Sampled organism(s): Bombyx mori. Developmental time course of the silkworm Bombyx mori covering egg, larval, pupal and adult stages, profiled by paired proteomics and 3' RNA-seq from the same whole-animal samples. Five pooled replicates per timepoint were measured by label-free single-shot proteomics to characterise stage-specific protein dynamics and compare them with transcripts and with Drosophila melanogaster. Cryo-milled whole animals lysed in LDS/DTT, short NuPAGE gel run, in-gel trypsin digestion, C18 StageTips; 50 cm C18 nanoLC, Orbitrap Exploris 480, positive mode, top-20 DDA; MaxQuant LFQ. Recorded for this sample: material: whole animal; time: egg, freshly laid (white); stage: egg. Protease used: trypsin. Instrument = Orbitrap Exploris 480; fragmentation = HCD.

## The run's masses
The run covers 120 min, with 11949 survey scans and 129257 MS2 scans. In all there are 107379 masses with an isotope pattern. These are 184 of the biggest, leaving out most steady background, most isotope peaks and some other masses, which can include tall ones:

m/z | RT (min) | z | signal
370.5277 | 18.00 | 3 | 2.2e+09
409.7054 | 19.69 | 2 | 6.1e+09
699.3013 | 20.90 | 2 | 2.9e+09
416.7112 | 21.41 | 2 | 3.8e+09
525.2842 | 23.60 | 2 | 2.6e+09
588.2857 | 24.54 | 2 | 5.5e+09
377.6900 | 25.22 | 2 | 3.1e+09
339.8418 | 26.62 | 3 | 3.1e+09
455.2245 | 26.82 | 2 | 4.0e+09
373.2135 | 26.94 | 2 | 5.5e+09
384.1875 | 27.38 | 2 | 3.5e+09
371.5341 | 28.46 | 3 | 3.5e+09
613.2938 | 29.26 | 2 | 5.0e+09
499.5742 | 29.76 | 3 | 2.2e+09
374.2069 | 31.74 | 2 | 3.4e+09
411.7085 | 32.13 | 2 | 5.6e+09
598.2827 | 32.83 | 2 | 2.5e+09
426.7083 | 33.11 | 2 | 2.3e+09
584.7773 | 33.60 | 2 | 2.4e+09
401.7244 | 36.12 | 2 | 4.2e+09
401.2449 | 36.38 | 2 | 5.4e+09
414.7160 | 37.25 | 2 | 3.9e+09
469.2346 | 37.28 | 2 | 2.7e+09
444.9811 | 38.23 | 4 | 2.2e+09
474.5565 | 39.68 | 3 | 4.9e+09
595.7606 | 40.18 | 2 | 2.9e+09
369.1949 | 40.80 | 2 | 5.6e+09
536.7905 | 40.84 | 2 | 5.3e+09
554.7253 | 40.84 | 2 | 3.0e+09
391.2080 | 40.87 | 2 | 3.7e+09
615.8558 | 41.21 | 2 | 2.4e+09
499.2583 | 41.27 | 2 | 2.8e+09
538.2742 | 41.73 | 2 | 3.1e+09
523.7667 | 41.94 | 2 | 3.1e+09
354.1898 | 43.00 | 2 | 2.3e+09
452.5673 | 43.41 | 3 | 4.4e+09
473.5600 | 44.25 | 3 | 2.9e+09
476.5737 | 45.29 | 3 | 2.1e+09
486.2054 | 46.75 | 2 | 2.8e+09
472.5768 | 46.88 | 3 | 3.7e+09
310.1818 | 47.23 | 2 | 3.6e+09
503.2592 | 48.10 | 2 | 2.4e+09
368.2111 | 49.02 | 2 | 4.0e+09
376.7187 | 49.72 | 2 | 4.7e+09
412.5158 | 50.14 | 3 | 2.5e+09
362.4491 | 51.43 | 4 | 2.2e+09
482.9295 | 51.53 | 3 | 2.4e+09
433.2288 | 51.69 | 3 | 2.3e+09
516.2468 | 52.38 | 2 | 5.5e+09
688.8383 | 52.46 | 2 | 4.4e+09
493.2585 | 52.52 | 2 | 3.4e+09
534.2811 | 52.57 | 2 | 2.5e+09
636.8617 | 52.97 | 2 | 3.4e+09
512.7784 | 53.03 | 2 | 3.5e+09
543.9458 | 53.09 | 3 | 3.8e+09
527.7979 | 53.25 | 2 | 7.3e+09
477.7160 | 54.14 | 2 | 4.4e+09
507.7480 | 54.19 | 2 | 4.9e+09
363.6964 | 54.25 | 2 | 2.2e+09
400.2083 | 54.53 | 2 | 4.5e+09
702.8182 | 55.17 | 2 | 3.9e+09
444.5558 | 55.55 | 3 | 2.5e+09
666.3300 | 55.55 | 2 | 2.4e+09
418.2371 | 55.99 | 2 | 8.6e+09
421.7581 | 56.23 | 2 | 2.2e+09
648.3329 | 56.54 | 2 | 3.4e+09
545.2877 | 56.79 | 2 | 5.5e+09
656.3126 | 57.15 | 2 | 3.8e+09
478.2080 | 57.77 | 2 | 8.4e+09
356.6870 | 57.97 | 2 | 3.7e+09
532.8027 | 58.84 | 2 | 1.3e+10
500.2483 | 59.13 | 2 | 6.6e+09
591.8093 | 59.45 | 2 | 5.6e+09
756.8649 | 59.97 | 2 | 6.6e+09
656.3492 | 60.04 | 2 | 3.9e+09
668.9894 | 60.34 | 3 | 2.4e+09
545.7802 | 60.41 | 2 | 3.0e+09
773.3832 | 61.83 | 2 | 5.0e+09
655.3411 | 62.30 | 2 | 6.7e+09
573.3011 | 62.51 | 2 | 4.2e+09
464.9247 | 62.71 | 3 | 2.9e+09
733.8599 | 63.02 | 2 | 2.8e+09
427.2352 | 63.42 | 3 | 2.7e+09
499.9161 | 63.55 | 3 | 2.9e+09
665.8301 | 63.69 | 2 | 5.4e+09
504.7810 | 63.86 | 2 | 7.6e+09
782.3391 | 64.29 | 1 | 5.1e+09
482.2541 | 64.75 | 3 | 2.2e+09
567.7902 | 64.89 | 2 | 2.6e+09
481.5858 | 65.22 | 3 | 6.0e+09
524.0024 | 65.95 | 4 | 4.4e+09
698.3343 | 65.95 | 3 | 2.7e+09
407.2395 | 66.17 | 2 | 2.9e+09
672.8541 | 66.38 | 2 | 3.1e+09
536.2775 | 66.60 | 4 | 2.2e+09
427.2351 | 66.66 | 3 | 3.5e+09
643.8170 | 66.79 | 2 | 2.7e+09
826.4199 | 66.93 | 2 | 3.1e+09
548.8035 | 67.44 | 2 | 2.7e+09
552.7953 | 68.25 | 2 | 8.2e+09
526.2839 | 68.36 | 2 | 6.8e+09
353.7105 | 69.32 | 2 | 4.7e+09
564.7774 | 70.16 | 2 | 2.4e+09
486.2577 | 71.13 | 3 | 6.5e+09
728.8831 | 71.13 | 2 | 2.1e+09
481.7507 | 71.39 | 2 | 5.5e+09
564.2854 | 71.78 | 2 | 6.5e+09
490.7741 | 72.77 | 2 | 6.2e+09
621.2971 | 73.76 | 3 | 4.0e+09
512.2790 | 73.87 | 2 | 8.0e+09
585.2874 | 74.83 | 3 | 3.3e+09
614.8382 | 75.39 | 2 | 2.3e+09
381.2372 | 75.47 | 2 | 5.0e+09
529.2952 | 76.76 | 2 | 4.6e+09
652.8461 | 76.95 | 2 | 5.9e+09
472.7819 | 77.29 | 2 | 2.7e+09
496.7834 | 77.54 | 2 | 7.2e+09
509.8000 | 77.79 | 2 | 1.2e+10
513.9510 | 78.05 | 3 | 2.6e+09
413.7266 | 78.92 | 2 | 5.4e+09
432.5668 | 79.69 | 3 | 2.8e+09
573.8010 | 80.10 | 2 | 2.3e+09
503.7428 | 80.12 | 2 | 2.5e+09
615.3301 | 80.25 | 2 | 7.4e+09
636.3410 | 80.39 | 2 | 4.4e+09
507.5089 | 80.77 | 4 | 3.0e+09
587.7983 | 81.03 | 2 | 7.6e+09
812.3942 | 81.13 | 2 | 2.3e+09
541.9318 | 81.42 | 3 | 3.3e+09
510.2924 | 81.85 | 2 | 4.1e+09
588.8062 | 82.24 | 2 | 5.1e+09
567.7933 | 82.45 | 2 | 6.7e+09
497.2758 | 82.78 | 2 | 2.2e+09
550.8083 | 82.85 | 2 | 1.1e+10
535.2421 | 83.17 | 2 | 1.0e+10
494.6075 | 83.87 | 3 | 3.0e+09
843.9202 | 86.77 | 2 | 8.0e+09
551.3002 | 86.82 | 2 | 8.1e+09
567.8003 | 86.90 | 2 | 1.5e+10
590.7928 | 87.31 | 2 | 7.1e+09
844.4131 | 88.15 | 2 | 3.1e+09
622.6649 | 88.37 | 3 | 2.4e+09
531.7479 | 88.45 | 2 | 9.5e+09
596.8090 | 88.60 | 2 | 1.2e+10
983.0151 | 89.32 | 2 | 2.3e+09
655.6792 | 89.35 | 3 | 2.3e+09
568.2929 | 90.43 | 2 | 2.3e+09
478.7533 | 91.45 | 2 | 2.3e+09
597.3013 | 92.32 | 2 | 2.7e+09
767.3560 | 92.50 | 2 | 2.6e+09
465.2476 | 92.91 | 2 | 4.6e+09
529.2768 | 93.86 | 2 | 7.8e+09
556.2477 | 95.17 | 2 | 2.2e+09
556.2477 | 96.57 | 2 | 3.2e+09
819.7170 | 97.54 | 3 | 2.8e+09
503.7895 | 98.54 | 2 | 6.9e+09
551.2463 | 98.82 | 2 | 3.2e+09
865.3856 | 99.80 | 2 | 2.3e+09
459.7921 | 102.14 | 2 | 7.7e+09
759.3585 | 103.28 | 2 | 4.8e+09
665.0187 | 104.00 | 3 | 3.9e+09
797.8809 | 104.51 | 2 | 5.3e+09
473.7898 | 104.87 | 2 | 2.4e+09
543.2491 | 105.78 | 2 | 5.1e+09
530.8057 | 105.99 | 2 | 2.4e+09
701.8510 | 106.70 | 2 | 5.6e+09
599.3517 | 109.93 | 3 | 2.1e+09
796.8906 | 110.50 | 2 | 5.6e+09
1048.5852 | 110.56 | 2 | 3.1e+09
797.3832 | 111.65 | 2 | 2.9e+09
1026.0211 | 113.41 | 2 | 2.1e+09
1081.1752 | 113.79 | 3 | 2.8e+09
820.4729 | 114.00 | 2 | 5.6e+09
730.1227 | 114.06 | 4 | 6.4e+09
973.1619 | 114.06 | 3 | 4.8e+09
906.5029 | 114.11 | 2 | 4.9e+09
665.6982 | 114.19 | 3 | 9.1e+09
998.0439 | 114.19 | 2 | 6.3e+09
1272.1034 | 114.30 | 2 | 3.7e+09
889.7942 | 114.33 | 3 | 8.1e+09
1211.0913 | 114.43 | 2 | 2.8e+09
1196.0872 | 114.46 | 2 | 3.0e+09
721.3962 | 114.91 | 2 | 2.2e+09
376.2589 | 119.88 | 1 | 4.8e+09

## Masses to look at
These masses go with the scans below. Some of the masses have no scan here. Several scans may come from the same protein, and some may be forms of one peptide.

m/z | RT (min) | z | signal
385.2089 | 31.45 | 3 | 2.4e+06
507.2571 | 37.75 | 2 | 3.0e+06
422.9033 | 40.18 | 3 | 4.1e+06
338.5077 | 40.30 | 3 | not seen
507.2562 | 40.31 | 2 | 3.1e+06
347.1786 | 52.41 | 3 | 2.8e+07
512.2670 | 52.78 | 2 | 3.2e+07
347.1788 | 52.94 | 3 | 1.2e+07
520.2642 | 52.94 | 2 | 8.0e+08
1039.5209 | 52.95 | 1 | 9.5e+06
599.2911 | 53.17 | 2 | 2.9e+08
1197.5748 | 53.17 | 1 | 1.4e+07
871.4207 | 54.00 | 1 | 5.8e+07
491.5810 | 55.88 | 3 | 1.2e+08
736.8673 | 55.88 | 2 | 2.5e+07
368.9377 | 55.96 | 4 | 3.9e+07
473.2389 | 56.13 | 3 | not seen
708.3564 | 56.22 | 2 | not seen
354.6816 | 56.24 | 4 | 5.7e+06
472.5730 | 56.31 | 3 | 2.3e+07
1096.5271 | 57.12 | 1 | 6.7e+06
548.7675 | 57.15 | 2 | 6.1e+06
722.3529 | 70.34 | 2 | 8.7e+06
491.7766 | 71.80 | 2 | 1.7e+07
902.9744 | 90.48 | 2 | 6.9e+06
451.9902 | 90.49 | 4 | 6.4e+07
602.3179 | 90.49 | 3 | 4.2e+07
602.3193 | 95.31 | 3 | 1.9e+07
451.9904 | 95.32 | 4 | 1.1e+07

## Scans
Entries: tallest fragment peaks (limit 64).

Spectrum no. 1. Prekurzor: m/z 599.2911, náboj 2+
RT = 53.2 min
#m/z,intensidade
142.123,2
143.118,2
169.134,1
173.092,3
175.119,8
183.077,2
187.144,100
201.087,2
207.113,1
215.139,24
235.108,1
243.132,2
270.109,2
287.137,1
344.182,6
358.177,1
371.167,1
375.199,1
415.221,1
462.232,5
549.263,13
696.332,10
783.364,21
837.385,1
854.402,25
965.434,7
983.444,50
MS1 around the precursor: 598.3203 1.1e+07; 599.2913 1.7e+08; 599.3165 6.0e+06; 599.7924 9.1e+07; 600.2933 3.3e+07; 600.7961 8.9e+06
ID: TIEASFSSAER
Confidence: 0.99
Annotation: 187.144 is a2, 983.444 is y9, 854.402 is y8, 215.139 is b2, 783.364 is y7, 549.263 is y5, 696.332 is y6, 175.119 is y1, 965.434 is y9-18, 344.182 is b3, 462.232 is y4, 173.092 is int EA-28, 201.087 is int EA, 243.132 is int IE, 183.077 is int EA-18, 375.199 is y3, 235.108 is int SF, 207.113 is int SF-28, 358.177 is y3-17, 415.221 is b4, 287.137 is y2-17

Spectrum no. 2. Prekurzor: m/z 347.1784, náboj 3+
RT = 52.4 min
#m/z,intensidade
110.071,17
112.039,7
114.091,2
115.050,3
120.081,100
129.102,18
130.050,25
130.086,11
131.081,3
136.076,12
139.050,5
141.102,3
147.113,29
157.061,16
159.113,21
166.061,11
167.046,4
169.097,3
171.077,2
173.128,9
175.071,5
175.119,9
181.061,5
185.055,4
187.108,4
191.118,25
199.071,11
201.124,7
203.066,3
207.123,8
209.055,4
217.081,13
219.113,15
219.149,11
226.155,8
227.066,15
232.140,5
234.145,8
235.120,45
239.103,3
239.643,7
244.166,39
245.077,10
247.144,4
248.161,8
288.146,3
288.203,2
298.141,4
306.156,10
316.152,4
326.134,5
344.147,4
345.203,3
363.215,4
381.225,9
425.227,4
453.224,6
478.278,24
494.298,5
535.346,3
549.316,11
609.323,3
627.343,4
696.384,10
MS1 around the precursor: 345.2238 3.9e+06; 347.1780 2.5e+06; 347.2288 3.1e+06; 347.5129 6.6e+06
ID: (+42.01)-DSVFAPHPK
Confidence: 0.85
Annotation: 120.081 is imm F, 235.120 is int PH, 244.166 is y2, 147.113 is y1, 130.050 is a1, 191.118 is y3^2, 478.278 is y4, 159.113 is int SV-28, 129.102 is y1-18, 110.071 is imm H, 227.066 is b2-18, 219.113 is int FA, 217.081 is a2, 549.316 is y5, 219.149 is int VF-28, 130.086 is y1-17, 245.077 is b2, 306.156 is int APH, 696.384 is y6, 381.225 is y3, 207.123 is int PH-28, 226.155 is y2-18, 239.643 is y4^2, 453.224 is int FAPH, 326.134 is b3-18, 344.147 is b3, 363.215 is y3-18, 247.144 is int VF, 316.152 is a3, 187.108 is int SV, 141.102 is int AP-28, 169.097 is int AP

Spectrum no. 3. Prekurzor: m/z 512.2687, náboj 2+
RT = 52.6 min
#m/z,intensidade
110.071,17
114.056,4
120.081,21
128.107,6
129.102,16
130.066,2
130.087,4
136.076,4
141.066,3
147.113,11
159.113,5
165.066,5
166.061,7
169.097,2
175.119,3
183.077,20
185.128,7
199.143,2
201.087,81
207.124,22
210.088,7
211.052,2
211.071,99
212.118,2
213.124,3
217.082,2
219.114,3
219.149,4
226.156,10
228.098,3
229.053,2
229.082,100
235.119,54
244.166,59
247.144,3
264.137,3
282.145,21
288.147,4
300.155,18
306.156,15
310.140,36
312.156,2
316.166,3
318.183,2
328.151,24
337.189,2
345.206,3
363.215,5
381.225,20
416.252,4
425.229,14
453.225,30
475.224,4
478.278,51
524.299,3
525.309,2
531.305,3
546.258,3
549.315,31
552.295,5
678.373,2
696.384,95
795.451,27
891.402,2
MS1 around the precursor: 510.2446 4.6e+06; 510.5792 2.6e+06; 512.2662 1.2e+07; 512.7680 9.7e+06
Against scan 2, the neutral mass is about 15.99 Da lighter. Recurring here: scan 2's y1, y2, y3, y4, y5 and y6. Moved by the same mass: scan 2's b2 to 229.082, b3 to 328.151.
ID: (+26.02)-DSVFAPHPK
Confidence: 0.85
Annotation: 229.082 is b2, 211.071 is b2-18, 696.384 is y6, 201.087 is a2, 244.166 is y2, 235.119 is int PH, 478.278 is y4, 310.140 is b3-18, 549.315 is y5, 453.225 is int FAPH, 795.451 is y7, 328.151 is b3, 207.124 is int PH-28, 120.081 is imm F, 381.225 is y3, 300.155 is a3, 110.071 is imm H, 129.102 is y1-18, 306.156 is int APH, 147.113 is y1, 226.156 is y2-18, 363.215 is y3-18, 219.149 is int VF-28, 130.087 is y1-17, 475.224 is b4, 114.056 is a1, 546.258 is b5, 247.144 is int VF, 316.166 is int FAP, 219.114 is int FA, 169.097 is int AP, 318.183 is int VFA

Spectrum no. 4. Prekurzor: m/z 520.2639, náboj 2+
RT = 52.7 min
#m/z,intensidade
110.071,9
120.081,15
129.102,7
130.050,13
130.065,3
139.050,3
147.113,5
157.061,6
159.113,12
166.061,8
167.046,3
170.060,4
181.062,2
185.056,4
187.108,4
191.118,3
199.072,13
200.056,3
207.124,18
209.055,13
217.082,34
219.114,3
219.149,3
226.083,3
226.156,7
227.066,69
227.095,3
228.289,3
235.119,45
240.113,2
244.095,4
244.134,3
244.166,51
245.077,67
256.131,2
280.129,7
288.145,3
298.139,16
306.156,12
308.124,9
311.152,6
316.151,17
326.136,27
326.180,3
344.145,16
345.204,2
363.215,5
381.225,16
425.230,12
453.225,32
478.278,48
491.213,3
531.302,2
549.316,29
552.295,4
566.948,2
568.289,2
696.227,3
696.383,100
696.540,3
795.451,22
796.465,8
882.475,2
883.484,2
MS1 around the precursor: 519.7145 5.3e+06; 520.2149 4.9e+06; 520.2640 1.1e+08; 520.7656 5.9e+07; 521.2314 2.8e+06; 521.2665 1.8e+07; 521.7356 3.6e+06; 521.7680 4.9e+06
The same neutral mass as scan 2, at another charge and at about the same time. Recurring here: scan 2's b2, b3, y1, y2, y3, y4, y5 and y6.
ID: (+42.01)-DSVFAPHPK
Confidence: 0.85
Annotation: 696.383 is y6, 227.066 is b2-18, 245.077 is b2, 244.166 is y2, 478.278 is y4, 235.119 is int PH, 217.082 is a2, 453.225 is int FAPH, 549.316 is y5, 326.136 is b3-18, 795.451 is y7, 207.124 is int PH-28, 316.151 is a3, 381.225 is y3, 344.145 is b3, 120.081 is imm F, 130.050 is a1, 306.156 is int APH, 159.113 is int SV-28, 110.071 is imm H, 226.156 is y2-18, 129.102 is y1-18, 147.113 is y1, 363.215 is y3-18, 187.108 is int SV, 191.118 is int FA-28, 491.213 is b4, 219.114 is int FA

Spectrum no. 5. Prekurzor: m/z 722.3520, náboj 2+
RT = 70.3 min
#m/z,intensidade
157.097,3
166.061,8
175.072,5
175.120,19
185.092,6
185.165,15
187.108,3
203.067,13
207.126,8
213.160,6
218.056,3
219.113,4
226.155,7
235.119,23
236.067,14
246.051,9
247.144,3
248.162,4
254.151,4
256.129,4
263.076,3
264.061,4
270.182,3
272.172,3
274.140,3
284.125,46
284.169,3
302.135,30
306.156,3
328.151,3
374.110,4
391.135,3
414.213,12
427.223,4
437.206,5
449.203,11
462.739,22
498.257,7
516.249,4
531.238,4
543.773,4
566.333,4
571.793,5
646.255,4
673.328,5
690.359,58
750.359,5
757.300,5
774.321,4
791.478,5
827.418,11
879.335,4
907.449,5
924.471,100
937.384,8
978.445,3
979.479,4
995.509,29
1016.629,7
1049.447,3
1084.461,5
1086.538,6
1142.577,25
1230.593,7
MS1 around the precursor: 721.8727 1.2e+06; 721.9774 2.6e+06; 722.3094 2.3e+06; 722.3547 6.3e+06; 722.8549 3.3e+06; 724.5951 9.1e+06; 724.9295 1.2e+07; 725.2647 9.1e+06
ID: DSVFAPHPK(+27.99)FDR
Confidence: 0.90
Annotation: 924.471 is y7, 690.359 is y5, 284.125 is b3-18, 302.135 is b3, 995.509 is y8, 1142.577 is y9, 235.119 is int PH, 462.739 is y7^2, 175.120 is y1, 203.067 is b2, 414.213 is y6^2, 827.418 is y6, 449.203 is b4, 207.126 is int PH-28, 498.257 is y8^2, 226.155 is int PK(+27.99)-28, 571.793 is y9^2, 673.328 is y5-17, 175.072 is a2, 907.449 is y7-17, 750.359 is int PHPK(+27.99)FD, 516.249 is int PK(+27.99)FD, 219.113 is int FA, 254.151 is int PK(+27.99), 274.140 is a3, 247.144 is int VF, 187.108 is int SV, 306.156 is int APH

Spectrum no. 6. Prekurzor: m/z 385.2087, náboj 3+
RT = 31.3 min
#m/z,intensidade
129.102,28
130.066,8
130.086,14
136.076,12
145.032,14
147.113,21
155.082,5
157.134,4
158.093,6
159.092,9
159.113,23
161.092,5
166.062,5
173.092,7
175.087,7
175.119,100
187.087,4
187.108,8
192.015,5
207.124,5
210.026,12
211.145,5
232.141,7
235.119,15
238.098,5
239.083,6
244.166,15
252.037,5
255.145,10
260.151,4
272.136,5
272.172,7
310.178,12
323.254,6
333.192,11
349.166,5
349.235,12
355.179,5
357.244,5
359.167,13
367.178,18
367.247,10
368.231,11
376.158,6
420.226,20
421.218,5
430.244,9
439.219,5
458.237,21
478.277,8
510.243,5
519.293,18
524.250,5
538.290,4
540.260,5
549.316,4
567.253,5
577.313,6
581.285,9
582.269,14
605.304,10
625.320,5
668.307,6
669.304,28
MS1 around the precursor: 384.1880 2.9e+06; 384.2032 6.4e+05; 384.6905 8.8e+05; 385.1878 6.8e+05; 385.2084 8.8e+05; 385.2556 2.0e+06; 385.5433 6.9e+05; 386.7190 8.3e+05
Relative to scan 2, this peptide measures about 114.09 Da heavier. Shared peaks include that scan's y1, y2, y4 and y5. Shifted by that mass: that scan's b2 to 359.167 (b3 here), b3 to 458.237 (b4 here).
ID: RDSVFAPHPK
Confidence: 0.99
Annotation: 129.102 is y1-18, 147.113 is y1, 458.237 is b4, 244.166 is y2, 130.086 is y1-17, 359.167 is b3, 605.304 is b5, 430.244 is a4, 478.277 is y4, 577.313 is prec^2, 272.136 is b2, 549.316 is y5

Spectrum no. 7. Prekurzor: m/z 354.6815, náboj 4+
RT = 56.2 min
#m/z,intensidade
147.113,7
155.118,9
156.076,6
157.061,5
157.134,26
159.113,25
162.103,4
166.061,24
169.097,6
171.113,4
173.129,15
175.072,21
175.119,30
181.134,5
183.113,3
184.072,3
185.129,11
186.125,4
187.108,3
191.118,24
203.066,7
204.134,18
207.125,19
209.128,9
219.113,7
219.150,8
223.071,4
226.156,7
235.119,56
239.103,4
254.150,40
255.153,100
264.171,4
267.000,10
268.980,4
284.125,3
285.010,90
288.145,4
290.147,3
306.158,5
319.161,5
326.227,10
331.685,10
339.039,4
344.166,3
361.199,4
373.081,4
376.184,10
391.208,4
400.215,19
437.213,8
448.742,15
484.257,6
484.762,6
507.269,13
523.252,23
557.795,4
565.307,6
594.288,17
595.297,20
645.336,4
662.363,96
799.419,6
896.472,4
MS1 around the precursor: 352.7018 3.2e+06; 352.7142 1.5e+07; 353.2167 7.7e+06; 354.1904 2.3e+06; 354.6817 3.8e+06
Against scan 5, this peptide measures about 27.99 Da lighter. Shared peaks include that scan's b2 and y1. Moved by the same mass, divided by the ion's charge: that scan's y5 to 662.363, y6 to 799.419, y6^2 to 400.215, y7 to 896.472, y7^2 to 448.742.
ID: DSVFAPHPKFDR
Confidence: 0.99
Annotation: 662.363 is y5, 175.119 is y1, 175.072 is a2, 400.215 is y6^2, 448.742 is y7^2, 331.685 is y5^2, 437.213 is y3, 219.113 is y3^2, 203.066 is b2, 565.307 is y4, 484.762 is y8^2 M+1, 799.419 is y6, 484.257 is y8^2, 306.158 is int APH, 645.336 is y5-17, 896.472 is y7, 391.208 is y6-18^2, 557.795 is y9^2, 290.147 is y2, 284.125 is b3-18

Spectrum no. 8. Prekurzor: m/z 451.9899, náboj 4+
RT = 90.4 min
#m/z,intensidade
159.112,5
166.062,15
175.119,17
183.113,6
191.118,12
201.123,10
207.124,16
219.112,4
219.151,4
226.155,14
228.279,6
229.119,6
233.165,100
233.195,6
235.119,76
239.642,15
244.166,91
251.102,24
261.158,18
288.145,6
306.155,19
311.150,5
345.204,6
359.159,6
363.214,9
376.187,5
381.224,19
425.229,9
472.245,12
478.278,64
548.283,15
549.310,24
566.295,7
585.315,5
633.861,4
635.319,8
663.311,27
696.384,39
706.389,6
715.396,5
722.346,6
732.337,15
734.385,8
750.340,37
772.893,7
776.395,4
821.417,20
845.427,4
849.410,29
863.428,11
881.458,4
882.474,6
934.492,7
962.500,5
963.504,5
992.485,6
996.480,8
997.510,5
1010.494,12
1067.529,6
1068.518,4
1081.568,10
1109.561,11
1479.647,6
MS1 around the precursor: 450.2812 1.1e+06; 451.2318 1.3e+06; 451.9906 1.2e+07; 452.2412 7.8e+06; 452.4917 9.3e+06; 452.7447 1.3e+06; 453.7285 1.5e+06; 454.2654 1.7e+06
Against scan 6, the neutral mass is about 651.33 Da heavier. Recurring here: scan 6's y2, y4 and y5. Moved by the same mass: scan 6's b3 to 1010.494 (b8 here), b4 to 1109.561 (b9 here).
ID: FLDYLRDSVFAPHPK
Confidence: 0.99
Annotation: 233.165 is a2, 244.166 is y2, 235.119 is int PH, 478.278 is y4, 696.384 is y6, 549.310 is y5, 821.417 is b14-17^2, 306.155 is int APH, 381.224 is y3, 261.158 is b2, 207.124 is int PH-28, 548.283 is int DYLR, 239.642 is y4^2, 226.155 is y2-18, 1010.494 is b8, 191.118 is y3^2, 1109.561 is b9, 201.123 is int LD-28, 1081.568 is a9, 363.214 is y3-18, 772.893 is y13^2, 992.485 is b8-18, 229.119 is int LD, 882.474 is y8, 997.510 is y9, 376.187 is b3, 219.112 is int FA

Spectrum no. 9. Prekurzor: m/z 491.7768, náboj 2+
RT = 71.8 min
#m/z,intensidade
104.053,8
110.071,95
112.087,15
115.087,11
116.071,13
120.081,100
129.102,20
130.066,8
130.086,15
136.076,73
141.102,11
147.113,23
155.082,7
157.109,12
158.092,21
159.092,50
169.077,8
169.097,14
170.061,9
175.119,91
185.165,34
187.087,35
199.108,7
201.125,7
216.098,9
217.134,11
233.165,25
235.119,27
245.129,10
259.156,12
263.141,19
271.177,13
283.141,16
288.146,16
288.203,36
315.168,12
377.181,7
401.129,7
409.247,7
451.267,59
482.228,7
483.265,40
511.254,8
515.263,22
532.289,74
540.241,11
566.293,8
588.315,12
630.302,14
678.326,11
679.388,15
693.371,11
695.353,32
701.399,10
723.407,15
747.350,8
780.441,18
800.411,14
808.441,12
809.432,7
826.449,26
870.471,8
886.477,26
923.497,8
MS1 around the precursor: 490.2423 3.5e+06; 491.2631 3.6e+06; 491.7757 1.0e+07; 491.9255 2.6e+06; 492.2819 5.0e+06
ID: RFLDYLR
Confidence: 0.99
Annotation: 120.081 is imm F, 175.119 is y1, 532.289 is b4, 136.076 is imm Y, 451.267 is y3, 483.265 is prec-17^2, 288.203 is y2, 695.353 is b5, 826.449 is y6, 515.263 is b4-17, 158.092 is y1-17, 780.441 is a6, 112.087 is imm R-17, 271.177 is y2-17, 808.441 is b6, 157.109 is y1-18, 678.326 is b5-17, 566.293 is y4

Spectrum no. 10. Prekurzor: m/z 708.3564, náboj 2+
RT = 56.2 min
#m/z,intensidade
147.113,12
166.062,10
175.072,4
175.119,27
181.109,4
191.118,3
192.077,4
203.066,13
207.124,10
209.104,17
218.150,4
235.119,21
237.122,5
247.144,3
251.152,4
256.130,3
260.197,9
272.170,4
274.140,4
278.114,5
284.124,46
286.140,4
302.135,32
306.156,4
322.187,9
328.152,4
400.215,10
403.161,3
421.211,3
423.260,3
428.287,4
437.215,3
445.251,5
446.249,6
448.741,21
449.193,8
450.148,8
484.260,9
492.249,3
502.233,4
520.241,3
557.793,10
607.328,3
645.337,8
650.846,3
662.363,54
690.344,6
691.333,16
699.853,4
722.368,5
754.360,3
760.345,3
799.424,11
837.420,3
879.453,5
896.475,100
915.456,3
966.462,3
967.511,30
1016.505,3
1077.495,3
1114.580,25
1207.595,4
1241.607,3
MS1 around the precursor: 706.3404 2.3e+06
Same neutral mass as scan 7, at another charge and at about the same time. Recurring here: that scan's y3, y5, y6, y6^2, y7, y7^2, y8^2 and y9^2.
ID: DSVFAPHPKFDR
Confidence: 0.99
Annotation: 896.475 is y7, 662.363 is y5, 284.124 is b3-18, 302.135 is b3, 967.511 is y8, 175.119 is y1, 1114.580 is y9, 235.119 is int PH, 448.741 is y7^2, 203.066 is b2, 799.424 is y6, 557.793 is y9^2, 400.215 is y6^2, 207.124 is int PH-28, 484.260 is y8^2, 645.337 is y5-17, 879.453 is y7-17, 722.368 is int PHPKFD, 306.156 is int APH, 175.072 is a2, 274.140 is a3, 502.233 is b5-18, 520.241 is b5, 492.249 is a5, 607.328 is y10^2, 437.215 is y3, 754.360 is b7, 650.846 is y11^2, 247.144 is int VF, 1241.607 is b11

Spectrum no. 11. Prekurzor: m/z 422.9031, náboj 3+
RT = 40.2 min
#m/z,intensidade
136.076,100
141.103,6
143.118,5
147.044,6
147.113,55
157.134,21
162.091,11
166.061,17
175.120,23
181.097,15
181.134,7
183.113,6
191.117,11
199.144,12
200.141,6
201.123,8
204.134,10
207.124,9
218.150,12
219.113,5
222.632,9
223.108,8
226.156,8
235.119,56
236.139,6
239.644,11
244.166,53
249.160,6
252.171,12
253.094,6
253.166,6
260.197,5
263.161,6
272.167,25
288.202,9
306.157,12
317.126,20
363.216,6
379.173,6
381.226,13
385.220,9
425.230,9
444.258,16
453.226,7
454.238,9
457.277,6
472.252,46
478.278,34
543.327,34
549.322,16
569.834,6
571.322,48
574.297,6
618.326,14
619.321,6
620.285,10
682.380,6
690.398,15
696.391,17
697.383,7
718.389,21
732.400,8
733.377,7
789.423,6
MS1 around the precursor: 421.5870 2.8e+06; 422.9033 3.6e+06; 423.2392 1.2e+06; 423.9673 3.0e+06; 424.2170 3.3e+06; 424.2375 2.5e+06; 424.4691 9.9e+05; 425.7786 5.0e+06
Compared with scan 6, this peptide measures about 113.08 Da heavier. The peaks in common include that scan's y1, y2 and y4. Shifted by that mass: scan 6's b2 to 385.220 (b3 here), b3 to 472.252 (b4 here), b4 to 571.322 (b5 here), b5 to 718.389 (b6 here).
ID: LRDSVFAPHPK
Confidence: 0.99
Annotation: 147.113 is y1, 244.166 is y2, 571.322 is b5, 472.252 is b4, 478.278 is y4, 543.327 is a5, 718.389 is b6, 696.391 is y6, 444.258 is a4, 690.398 is a6, 381.226 is y3, 306.157 is int APH, 191.117 is y3^2, 239.644 is y4^2, 385.220 is b3, 454.238 is b4-18, 226.156 is y2-18, 453.226 is int FAPH, 789.423 is b7, 253.166 is b2-17, 363.216 is y3-18

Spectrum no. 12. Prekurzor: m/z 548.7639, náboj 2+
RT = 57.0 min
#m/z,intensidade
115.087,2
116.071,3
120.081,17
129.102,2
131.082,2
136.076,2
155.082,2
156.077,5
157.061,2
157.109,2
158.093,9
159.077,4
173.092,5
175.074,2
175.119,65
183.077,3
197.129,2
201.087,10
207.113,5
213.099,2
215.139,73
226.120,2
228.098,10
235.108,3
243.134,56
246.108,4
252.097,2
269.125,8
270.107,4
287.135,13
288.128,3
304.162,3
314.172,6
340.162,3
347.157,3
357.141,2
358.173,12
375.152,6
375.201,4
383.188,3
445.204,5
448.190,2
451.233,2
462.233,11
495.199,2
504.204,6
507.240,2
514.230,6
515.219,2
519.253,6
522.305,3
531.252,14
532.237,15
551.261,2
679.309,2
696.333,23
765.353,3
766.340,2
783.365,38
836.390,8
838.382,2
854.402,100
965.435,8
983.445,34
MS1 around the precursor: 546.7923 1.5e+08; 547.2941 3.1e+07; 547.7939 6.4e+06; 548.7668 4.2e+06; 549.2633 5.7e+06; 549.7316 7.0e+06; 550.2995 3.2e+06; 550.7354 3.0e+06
Relative to scan 1, this peptide measures about 101.05 Da lighter. The peaks in common include scan 1's y1, y3, y4, y6, y7, y8 and y9. Shifted by that mass: that scan's b3 to 243.134 (b2 here), b4 to 314.172 (b3 here).
ID: IEASFSSAER
Confidence: 0.90
Annotation: 854.402 is y8, 215.139 is a2, 175.119 is y1, 243.134 is b2, 783.365 is y7, 983.445 is y9, 696.333 is y6, 120.081 is imm F, 532.237 is y5-17, 531.252 is y5-18, 287.135 is y2-17, 358.173 is y3-17, 462.233 is y4, 201.087 is int EA, 228.098 is int SSA-18, 158.093 is y1-17, 965.435 is y9-18, 836.390 is y8-18, 314.172 is b3, 375.152 is int SSAE, 207.113 is int SF-28, 173.092 is int EA-28, 445.204 is y4-17, 159.077 is int AS, 246.108 is int SSA, 375.201 is y3, 183.077 is int EA-18, 235.108 is int SF, 765.353 is y7-18, 304.162 is y2, 175.074 is int SS, 131.082 is int AS-28, 157.109 is y1-18, 157.061 is int SS-18, 766.340 is y7-17, 679.309 is y6-17

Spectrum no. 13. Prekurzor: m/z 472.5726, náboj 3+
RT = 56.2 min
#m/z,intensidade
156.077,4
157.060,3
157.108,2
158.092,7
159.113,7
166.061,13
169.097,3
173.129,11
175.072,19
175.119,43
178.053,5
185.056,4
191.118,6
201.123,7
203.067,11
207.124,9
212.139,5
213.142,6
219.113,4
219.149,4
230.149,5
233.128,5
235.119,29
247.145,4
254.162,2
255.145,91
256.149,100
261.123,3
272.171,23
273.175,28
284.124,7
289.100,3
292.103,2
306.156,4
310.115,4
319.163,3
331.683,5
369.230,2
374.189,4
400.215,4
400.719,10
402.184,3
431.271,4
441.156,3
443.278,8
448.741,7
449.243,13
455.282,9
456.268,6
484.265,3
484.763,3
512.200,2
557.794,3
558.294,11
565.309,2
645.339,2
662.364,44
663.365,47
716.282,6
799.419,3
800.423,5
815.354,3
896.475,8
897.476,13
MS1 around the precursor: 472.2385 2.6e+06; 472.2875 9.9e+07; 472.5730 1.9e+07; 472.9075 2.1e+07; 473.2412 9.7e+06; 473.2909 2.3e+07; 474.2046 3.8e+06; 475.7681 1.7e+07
Same neutral mass as scan 7, in a different charge state and at about the same time. The peaks in common include scan 7's y5, y5^2, y6, y6^2, y7, y7^2, y8^2 and y9^2.
ID: DSVFAPHPKFDR
Confidence: 0.99
Annotation: 662.364 is y5, 175.119 is y1, 175.072 is a2, 203.067 is b2, 896.475 is y7, 448.741 is y7^2, 284.124 is b3-18, 158.092 is y1-17, 331.683 is y5^2, 219.113 is y3^2, 306.156 is int APH, 400.215 is y6^2, 185.056 is b2-18, 484.763 is y8^2 M+1, 799.419 is y6, 484.265 is y8^2, 557.794 is y9^2, 565.309 is y4, 157.108 is y1-18, 645.339 is y5-17

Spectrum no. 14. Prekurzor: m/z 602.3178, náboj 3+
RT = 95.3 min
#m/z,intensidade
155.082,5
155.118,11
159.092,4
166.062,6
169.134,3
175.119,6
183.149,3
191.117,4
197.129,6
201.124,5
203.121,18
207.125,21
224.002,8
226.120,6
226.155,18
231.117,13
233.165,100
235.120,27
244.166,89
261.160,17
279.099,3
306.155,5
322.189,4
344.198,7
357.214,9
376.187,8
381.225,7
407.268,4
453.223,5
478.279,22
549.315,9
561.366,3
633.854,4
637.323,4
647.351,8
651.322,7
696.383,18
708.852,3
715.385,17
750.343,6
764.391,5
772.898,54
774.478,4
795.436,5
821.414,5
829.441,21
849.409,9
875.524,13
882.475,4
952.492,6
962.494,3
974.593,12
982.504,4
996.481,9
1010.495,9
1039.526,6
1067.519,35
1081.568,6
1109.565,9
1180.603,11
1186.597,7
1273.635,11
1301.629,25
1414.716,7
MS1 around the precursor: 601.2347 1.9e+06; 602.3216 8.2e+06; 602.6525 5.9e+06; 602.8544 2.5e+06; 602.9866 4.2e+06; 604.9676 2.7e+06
The same neutral mass as scan 8, at another charge, but 5 min later. Recurring here: that scan's b9, y2, y3, y3^2, y4, y5, y6 and y13^2.
ID: FLDYLRDSVFAPHPK
Confidence: 0.99
Annotation: 233.165 is a2, 244.166 is y2, 772.898 is y13^2, 235.120 is int PH, 478.279 is y4, 207.125 is int PH-28, 829.441 is y14^2, 696.383 is y6, 226.155 is y2-18, 261.160 is b2, 715.385 is y12^2, 549.315 is y5, 1010.495 is b8, 1109.565 is b9, 376.187 is b3, 381.225 is y3, 1081.568 is a9, 821.414 is b14-17^2, 453.223 is int FAPH, 306.155 is int APH, 764.391 is y13-17^2, 982.504 is a8, 633.854 is y11^2, 191.117 is y3^2, 279.099 is int DY

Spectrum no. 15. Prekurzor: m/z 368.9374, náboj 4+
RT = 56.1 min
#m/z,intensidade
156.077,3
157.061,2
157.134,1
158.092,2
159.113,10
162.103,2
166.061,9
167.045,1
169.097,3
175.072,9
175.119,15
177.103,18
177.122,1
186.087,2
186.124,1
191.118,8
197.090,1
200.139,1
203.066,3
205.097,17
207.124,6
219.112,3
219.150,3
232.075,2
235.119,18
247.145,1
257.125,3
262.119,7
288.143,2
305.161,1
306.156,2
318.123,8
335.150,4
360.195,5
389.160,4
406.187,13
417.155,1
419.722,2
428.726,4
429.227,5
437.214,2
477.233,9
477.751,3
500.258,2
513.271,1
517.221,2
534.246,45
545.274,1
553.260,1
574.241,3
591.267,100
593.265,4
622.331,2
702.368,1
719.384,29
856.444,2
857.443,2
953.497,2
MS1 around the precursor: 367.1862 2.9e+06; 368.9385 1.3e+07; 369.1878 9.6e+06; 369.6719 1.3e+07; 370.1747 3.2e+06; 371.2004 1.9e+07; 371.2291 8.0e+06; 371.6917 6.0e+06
Compared with scan 10, this peptide measures about 57.02 Da heavier. Shared peaks include scan 10's b2, y1 and y3. Shifted by that mass, divided by the ion's charge: that scan's y5 to 719.384, y6 to 856.444, y6^2 to 428.726, y7 to 953.497.
ID: DSVFAPHPK(+57.02)FDR
Confidence: 0.90
Annotation: 719.384 is y5, 175.119 is y1, 175.072 is a2, 360.195 is y5^2, 428.726 is y6^2, 219.112 is y3^2, 203.066 is b2, 437.214 is y3, 158.092 is y1-17, 857.443 is y6 M+1, 856.444 is y6, 622.331 is y4, 953.497 is y7, 419.722 is y6-18^2

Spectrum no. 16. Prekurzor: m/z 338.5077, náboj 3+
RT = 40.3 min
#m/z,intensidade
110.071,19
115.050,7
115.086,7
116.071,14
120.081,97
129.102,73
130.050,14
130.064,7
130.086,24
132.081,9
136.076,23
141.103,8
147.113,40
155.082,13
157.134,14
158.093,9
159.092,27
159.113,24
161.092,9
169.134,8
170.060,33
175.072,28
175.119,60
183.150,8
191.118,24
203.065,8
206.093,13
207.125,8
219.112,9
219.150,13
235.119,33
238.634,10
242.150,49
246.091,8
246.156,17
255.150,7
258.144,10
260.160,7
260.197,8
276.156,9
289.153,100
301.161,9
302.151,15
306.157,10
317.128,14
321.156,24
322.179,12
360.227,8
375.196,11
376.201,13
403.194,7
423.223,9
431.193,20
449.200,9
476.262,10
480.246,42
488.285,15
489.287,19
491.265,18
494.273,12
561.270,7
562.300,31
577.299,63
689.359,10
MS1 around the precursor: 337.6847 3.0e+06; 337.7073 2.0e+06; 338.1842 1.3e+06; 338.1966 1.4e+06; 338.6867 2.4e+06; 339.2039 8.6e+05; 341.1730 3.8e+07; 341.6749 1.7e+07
Relative to scan 7, this peptide measures about 402.20 Da lighter. Recurring here: scan 7's b2. Shifted by that mass: scan 7's y5 to 260.160 (y2 here), y7 to 494.273 (y4 here).
ID: DSVFAPHP(+15.99)K
Confidence: 0.50
Annotation: 120.081 is imm F, 129.102 is y1-18, 242.150 is y2-18, 147.113 is y1, 175.072 is a2, 130.086 is y1-17, 431.193 is b4-18, 110.071 is imm H, 494.273 is y4, 476.262 is y4-18, 306.157 is int APH, 449.200 is b4, 203.065 is b2, 260.160 is y2

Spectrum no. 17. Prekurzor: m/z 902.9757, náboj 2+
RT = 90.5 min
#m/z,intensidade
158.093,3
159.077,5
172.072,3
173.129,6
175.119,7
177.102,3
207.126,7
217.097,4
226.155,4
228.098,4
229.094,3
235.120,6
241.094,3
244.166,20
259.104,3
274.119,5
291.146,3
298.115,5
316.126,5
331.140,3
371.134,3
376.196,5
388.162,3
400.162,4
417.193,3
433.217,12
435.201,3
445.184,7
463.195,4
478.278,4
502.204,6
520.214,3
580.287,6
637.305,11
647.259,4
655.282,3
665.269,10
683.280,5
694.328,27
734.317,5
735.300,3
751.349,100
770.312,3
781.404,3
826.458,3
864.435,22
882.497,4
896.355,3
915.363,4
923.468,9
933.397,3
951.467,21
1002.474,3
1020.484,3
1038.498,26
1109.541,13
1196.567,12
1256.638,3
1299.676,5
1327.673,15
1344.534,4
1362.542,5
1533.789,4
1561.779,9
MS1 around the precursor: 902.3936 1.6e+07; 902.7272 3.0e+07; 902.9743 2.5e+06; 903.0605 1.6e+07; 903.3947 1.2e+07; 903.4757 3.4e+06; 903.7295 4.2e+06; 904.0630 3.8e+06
Compared with scan 11, the neutral mass is about 538.25 Da heavier. Recurring here: that scan's y2 and y4. Moved by the same mass: scan 11's b3 to 923.468 (b7 here), b6 to 1256.638 (b10 here), b7 to 1327.673 (b11 here).
ID: FLDYLRDSVFAPHPK
Confidence: 0.90
Annotation: 244.166 is y2, 1327.673 is b11, 1561.779 is b13, 923.468 is b7, 1299.676 is a11, 226.155 is y2-18, 478.278 is y4, 1533.789 is a13, 882.497 is y8, 1256.638 is b10, 781.404 is b13^2
Another precursor seems to contribute: GGGGSFGYSYGGGSGGGFSASSLGGGFGGGSR/3 at m/z 902.39, with 172.072 is b3, 175.119 is y1, 229.094 is b4, 316.126 is b5, 376.196 is y4, 433.217 is y5, 463.195 is b6, 520.214 is b7, 580.287 is y6, 637.305 is y7, 683.280 is b8, 694.328 is y8, 751.349 is y9, 770.312 is b9, 864.435 is y10, 951.467 is y11, 1038.498 is y12, 1109.541 is y13, 1196.567 is y14, 1362.542 is b17

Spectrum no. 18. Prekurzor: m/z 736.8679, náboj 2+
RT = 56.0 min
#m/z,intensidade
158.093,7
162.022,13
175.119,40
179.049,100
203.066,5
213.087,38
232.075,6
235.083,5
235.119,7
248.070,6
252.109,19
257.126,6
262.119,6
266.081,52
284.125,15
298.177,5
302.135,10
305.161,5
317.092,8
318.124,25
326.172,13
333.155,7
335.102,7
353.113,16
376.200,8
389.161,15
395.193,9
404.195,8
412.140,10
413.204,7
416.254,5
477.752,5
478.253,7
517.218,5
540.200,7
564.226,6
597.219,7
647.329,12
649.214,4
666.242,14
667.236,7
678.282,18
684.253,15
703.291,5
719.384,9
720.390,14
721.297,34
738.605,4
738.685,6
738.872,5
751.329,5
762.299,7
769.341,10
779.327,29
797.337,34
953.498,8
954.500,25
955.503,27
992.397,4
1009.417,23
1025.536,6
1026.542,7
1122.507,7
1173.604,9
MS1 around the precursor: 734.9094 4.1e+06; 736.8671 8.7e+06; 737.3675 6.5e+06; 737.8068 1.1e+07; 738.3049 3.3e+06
ID: DSVFAPHPK(+57.02)FDR
Confidence: 0.35
Annotation: 175.119 is y1, 284.125 is b3-18, 302.135 is b3, 719.384 is y5, 953.498 is y7, 158.093 is y1-17, 203.066 is b2

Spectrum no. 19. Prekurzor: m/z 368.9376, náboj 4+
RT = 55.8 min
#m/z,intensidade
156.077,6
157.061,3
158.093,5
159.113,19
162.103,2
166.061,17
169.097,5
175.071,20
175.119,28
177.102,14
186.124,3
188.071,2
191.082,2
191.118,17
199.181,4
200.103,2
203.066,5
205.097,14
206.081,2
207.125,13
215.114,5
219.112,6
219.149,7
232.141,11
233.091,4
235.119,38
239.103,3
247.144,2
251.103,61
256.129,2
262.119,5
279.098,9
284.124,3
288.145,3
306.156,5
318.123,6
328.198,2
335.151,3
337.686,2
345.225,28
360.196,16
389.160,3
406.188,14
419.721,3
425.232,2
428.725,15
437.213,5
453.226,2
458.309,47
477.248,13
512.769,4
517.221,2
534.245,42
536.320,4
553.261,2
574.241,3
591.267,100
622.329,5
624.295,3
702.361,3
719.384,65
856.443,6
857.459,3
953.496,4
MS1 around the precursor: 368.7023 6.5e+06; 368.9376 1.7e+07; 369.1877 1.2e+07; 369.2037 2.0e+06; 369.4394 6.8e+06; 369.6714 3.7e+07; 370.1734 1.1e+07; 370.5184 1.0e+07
The same precursor as scan 15 and at about the same time. Recurring here: scan 15's y3, y3^2, y4, y5, y5^2, y6, y6^2 and y7.
ID: DSVFAPHPK(+57.02)FDR
Confidence: 0.90
Annotation: 719.384 is y5, 175.119 is y1, 175.071 is a2, 360.196 is y5^2, 428.725 is y6^2, 477.248 is y7^2, 219.112 is y3^2, 856.443 is y6, 203.066 is b2, 158.093 is y1-17, 306.156 is int APH, 622.329 is y4, 437.213 is y3, 953.496 is y7, 512.769 is y8^2, 419.721 is y6-18^2, 284.124 is b3-18, 702.361 is y5-17, 453.226 is int FAPH

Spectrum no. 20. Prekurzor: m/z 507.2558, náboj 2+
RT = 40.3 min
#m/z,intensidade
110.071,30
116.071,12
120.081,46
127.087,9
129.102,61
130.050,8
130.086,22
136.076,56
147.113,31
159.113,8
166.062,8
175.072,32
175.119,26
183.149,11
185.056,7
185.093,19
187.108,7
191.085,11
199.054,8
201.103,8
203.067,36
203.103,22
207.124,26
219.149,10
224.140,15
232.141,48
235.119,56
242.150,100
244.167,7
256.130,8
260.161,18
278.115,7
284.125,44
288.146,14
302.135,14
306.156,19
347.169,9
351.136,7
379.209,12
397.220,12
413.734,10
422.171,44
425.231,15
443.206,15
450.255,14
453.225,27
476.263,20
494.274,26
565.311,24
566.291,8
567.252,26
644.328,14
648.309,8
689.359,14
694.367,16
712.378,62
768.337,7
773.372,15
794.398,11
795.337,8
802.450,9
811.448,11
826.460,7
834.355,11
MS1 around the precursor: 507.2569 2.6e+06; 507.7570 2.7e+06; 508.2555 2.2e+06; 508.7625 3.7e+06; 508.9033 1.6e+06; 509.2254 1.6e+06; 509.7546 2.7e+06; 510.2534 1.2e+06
Relative to scan 13, this peptide measures about 402.20 Da lighter. Recurring here: scan 13's b2. Shifted by that mass: that scan's y5 to 260.161 (y2 here), y6 to 397.220 (y3 here), y7 to 494.274 (y4 here).
ID: DSVFAPHP(+15.99)K
Confidence: 0.60
Could also be: DSVFAPH(+15.99)PK - 0.10
Same sequence; the site is what is uncertain.
Annotation, taking the likeliest candidate: 242.150 is y2-18, 712.378 is y6, 129.102 is y1-18, 120.081 is imm F, 284.125 is b3-18, 203.067 is b2, 175.072 is a2, 147.113 is y1, 110.071 is imm H, 453.225 is int FAPH, 494.274 is y4, 565.311 is y5, 130.086 is y1-17, 476.263 is y4-18, 306.156 is int APH, 260.161 is y2, 302.135 is b3, 379.209 is y3-18, 397.220 is y3, 811.448 is y7, 185.056 is b2-18

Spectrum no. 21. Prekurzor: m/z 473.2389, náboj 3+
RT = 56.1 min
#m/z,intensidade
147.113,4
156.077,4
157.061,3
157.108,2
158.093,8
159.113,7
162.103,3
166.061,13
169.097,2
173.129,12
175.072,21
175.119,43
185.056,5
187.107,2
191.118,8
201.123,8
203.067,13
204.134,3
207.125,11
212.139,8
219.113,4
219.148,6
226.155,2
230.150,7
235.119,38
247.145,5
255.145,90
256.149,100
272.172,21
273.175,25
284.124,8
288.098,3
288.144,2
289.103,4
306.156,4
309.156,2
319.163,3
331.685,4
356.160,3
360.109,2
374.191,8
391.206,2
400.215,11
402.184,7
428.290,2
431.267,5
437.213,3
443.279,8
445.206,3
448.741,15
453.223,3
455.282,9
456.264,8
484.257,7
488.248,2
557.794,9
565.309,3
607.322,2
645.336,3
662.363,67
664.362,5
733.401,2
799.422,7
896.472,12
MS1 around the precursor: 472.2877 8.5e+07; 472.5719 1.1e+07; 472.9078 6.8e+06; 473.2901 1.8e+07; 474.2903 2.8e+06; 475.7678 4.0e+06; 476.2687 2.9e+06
ID: DSVFAPHPKFDR picked at isotope +2
Confidence: 0.90
Annotation: 662.363 is y5, 175.119 is y1, 175.072 is a2, 448.741 is y7^2, 203.067 is b2, 896.472 is y7, 400.215 is y6^2, 557.794 is y9^2, 284.124 is b3-18, 158.093 is y1-17, 799.422 is y6, 484.257 is y8^2, 185.056 is b2-18, 331.685 is y5^2, 219.113 is y3^2, 306.156 is int APH, 565.309 is y4, 437.213 is y3, 645.336 is y5-17, 453.223 is int FAPH, 157.108 is y1-18, 391.206 is y6-18^2, 607.322 is y10^2, 488.248 is int PKFD

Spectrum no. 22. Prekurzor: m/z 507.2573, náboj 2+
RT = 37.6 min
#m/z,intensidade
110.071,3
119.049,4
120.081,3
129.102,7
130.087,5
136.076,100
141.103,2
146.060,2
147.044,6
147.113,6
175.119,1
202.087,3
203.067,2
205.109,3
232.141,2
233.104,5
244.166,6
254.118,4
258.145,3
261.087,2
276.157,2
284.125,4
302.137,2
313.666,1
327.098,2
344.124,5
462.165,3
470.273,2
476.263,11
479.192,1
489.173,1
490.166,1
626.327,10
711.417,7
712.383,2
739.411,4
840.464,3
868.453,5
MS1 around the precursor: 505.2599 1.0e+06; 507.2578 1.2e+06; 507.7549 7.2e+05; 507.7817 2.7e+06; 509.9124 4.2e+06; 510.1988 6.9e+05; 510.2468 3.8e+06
ID: DSVFAPH(+15.99)PK
Confidence: 0.30
Could also be: DSVFAP(+15.99)HPK - 0.10
Same sequence; the site is what is uncertain.
Annotation, taking the likeliest candidate: 476.263 is y4-18, 129.102 is y1-18, 147.113 is y1, 244.166 is y2, 130.087 is y1-17, 284.125 is b3-18, 120.081 is imm F, 110.071 is imm H, 302.137 is b3, 203.067 is b2, 712.383 is y6

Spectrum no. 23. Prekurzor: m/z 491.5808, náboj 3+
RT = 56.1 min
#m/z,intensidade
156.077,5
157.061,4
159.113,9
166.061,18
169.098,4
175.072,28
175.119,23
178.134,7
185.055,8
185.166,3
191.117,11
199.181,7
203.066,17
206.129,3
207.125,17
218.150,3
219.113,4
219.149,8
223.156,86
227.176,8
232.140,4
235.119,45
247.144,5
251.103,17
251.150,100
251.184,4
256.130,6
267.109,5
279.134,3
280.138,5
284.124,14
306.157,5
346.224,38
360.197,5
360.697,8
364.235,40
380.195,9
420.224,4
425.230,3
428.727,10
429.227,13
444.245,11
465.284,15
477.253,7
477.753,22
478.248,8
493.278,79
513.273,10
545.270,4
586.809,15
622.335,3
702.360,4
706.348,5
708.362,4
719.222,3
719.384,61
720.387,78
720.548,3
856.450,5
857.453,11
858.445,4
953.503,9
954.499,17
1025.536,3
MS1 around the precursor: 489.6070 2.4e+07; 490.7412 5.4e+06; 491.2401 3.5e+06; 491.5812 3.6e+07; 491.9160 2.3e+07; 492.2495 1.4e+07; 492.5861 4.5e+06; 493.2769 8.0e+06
Same neutral mass as scan 15, in a different charge state and at about the same time. The peaks in common include that scan's y1, y3^2, y4, y5, y5^2, y6, y6^2 and y7.
ID: DSVFAPHPK(+57.02)FDR
Confidence: 0.85
Annotation: 719.384 is y5, 175.072 is a2, 175.119 is y1, 203.066 is b2, 284.124 is b3-18, 428.727 is y6^2, 953.503 is y7, 185.055 is b2-18, 477.253 is y7^2, 360.197 is y5^2, 856.450 is y6, 219.113 is y3^2, 702.360 is y5-17, 622.335 is y4

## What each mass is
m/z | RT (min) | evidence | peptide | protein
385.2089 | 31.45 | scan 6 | RDSVFAPHPK | VG
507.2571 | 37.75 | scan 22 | DSVFAPH(+15.99)PK (only a guess) | VG, if the peptide is right
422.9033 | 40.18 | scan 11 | LRDSVFAPHPK | VG
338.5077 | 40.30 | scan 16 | DSVFAPHP(+15.99)K (uncertain) | VG, if the peptide is right
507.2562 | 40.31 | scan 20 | DSVFAPHP(+15.99)K (uncertain) | VG, if the peptide is right
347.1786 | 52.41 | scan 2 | (+42.01)-DSVFAPHPK | VG
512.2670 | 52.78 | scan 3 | (+26.02)-DSVFAPHPK | VG
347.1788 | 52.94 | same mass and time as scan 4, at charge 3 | (+42.01)-DSVFAPHPK | VG
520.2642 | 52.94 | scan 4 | (+42.01)-DSVFAPHPK | VG
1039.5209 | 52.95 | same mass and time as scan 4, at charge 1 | (+42.01)-DSVFAPHPK | VG
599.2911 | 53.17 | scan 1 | TIEASFSSAER | VG
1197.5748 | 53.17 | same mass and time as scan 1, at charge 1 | TIEASFSSAER | VG
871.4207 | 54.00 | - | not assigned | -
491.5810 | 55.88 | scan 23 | DSVFAPHPK(+57.02)FDR | VG
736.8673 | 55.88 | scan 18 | DSVFAPHPK(+57.02)FDR (only a guess) | VG, if the peptide is right
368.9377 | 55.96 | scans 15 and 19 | DSVFAPHPK(+57.02)FDR | VG
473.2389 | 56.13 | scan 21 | DSVFAPHPKFDR picked at isotope +2 | VG
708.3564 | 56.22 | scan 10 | DSVFAPHPKFDR | VG
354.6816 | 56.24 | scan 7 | DSVFAPHPKFDR | VG
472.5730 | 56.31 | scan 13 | DSVFAPHPKFDR | VG
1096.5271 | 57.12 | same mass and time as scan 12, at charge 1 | IEASFSSAER | VG
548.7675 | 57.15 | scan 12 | IEASFSSAER | VG
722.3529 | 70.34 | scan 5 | DSVFAPHPK(+27.99)FDR | VG
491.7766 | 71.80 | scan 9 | RFLDYLR | VG
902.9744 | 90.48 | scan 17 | FLDYLRDSVFAPHPK | VG
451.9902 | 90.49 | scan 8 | FLDYLRDSVFAPHPK | VG
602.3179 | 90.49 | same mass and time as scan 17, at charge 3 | FLDYLRDSVFAPHPK | VG
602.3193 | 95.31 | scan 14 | FLDYLRDSVFAPHPK | VG
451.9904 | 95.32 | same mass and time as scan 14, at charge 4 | FLDYLRDSVFAPHPK | VG

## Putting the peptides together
- Scans 1, 2, 3, 4, 5, 6, 7, 8, 9, 10, 11, 12, 13, 14, 15, 17, 19, 21 and 23: 8 peptides of Vitellogenin (VG, Q27309). These scans cover residues 827-855 of its 1782 residues. Scans 16, 18, 20 and 22 may belong here too.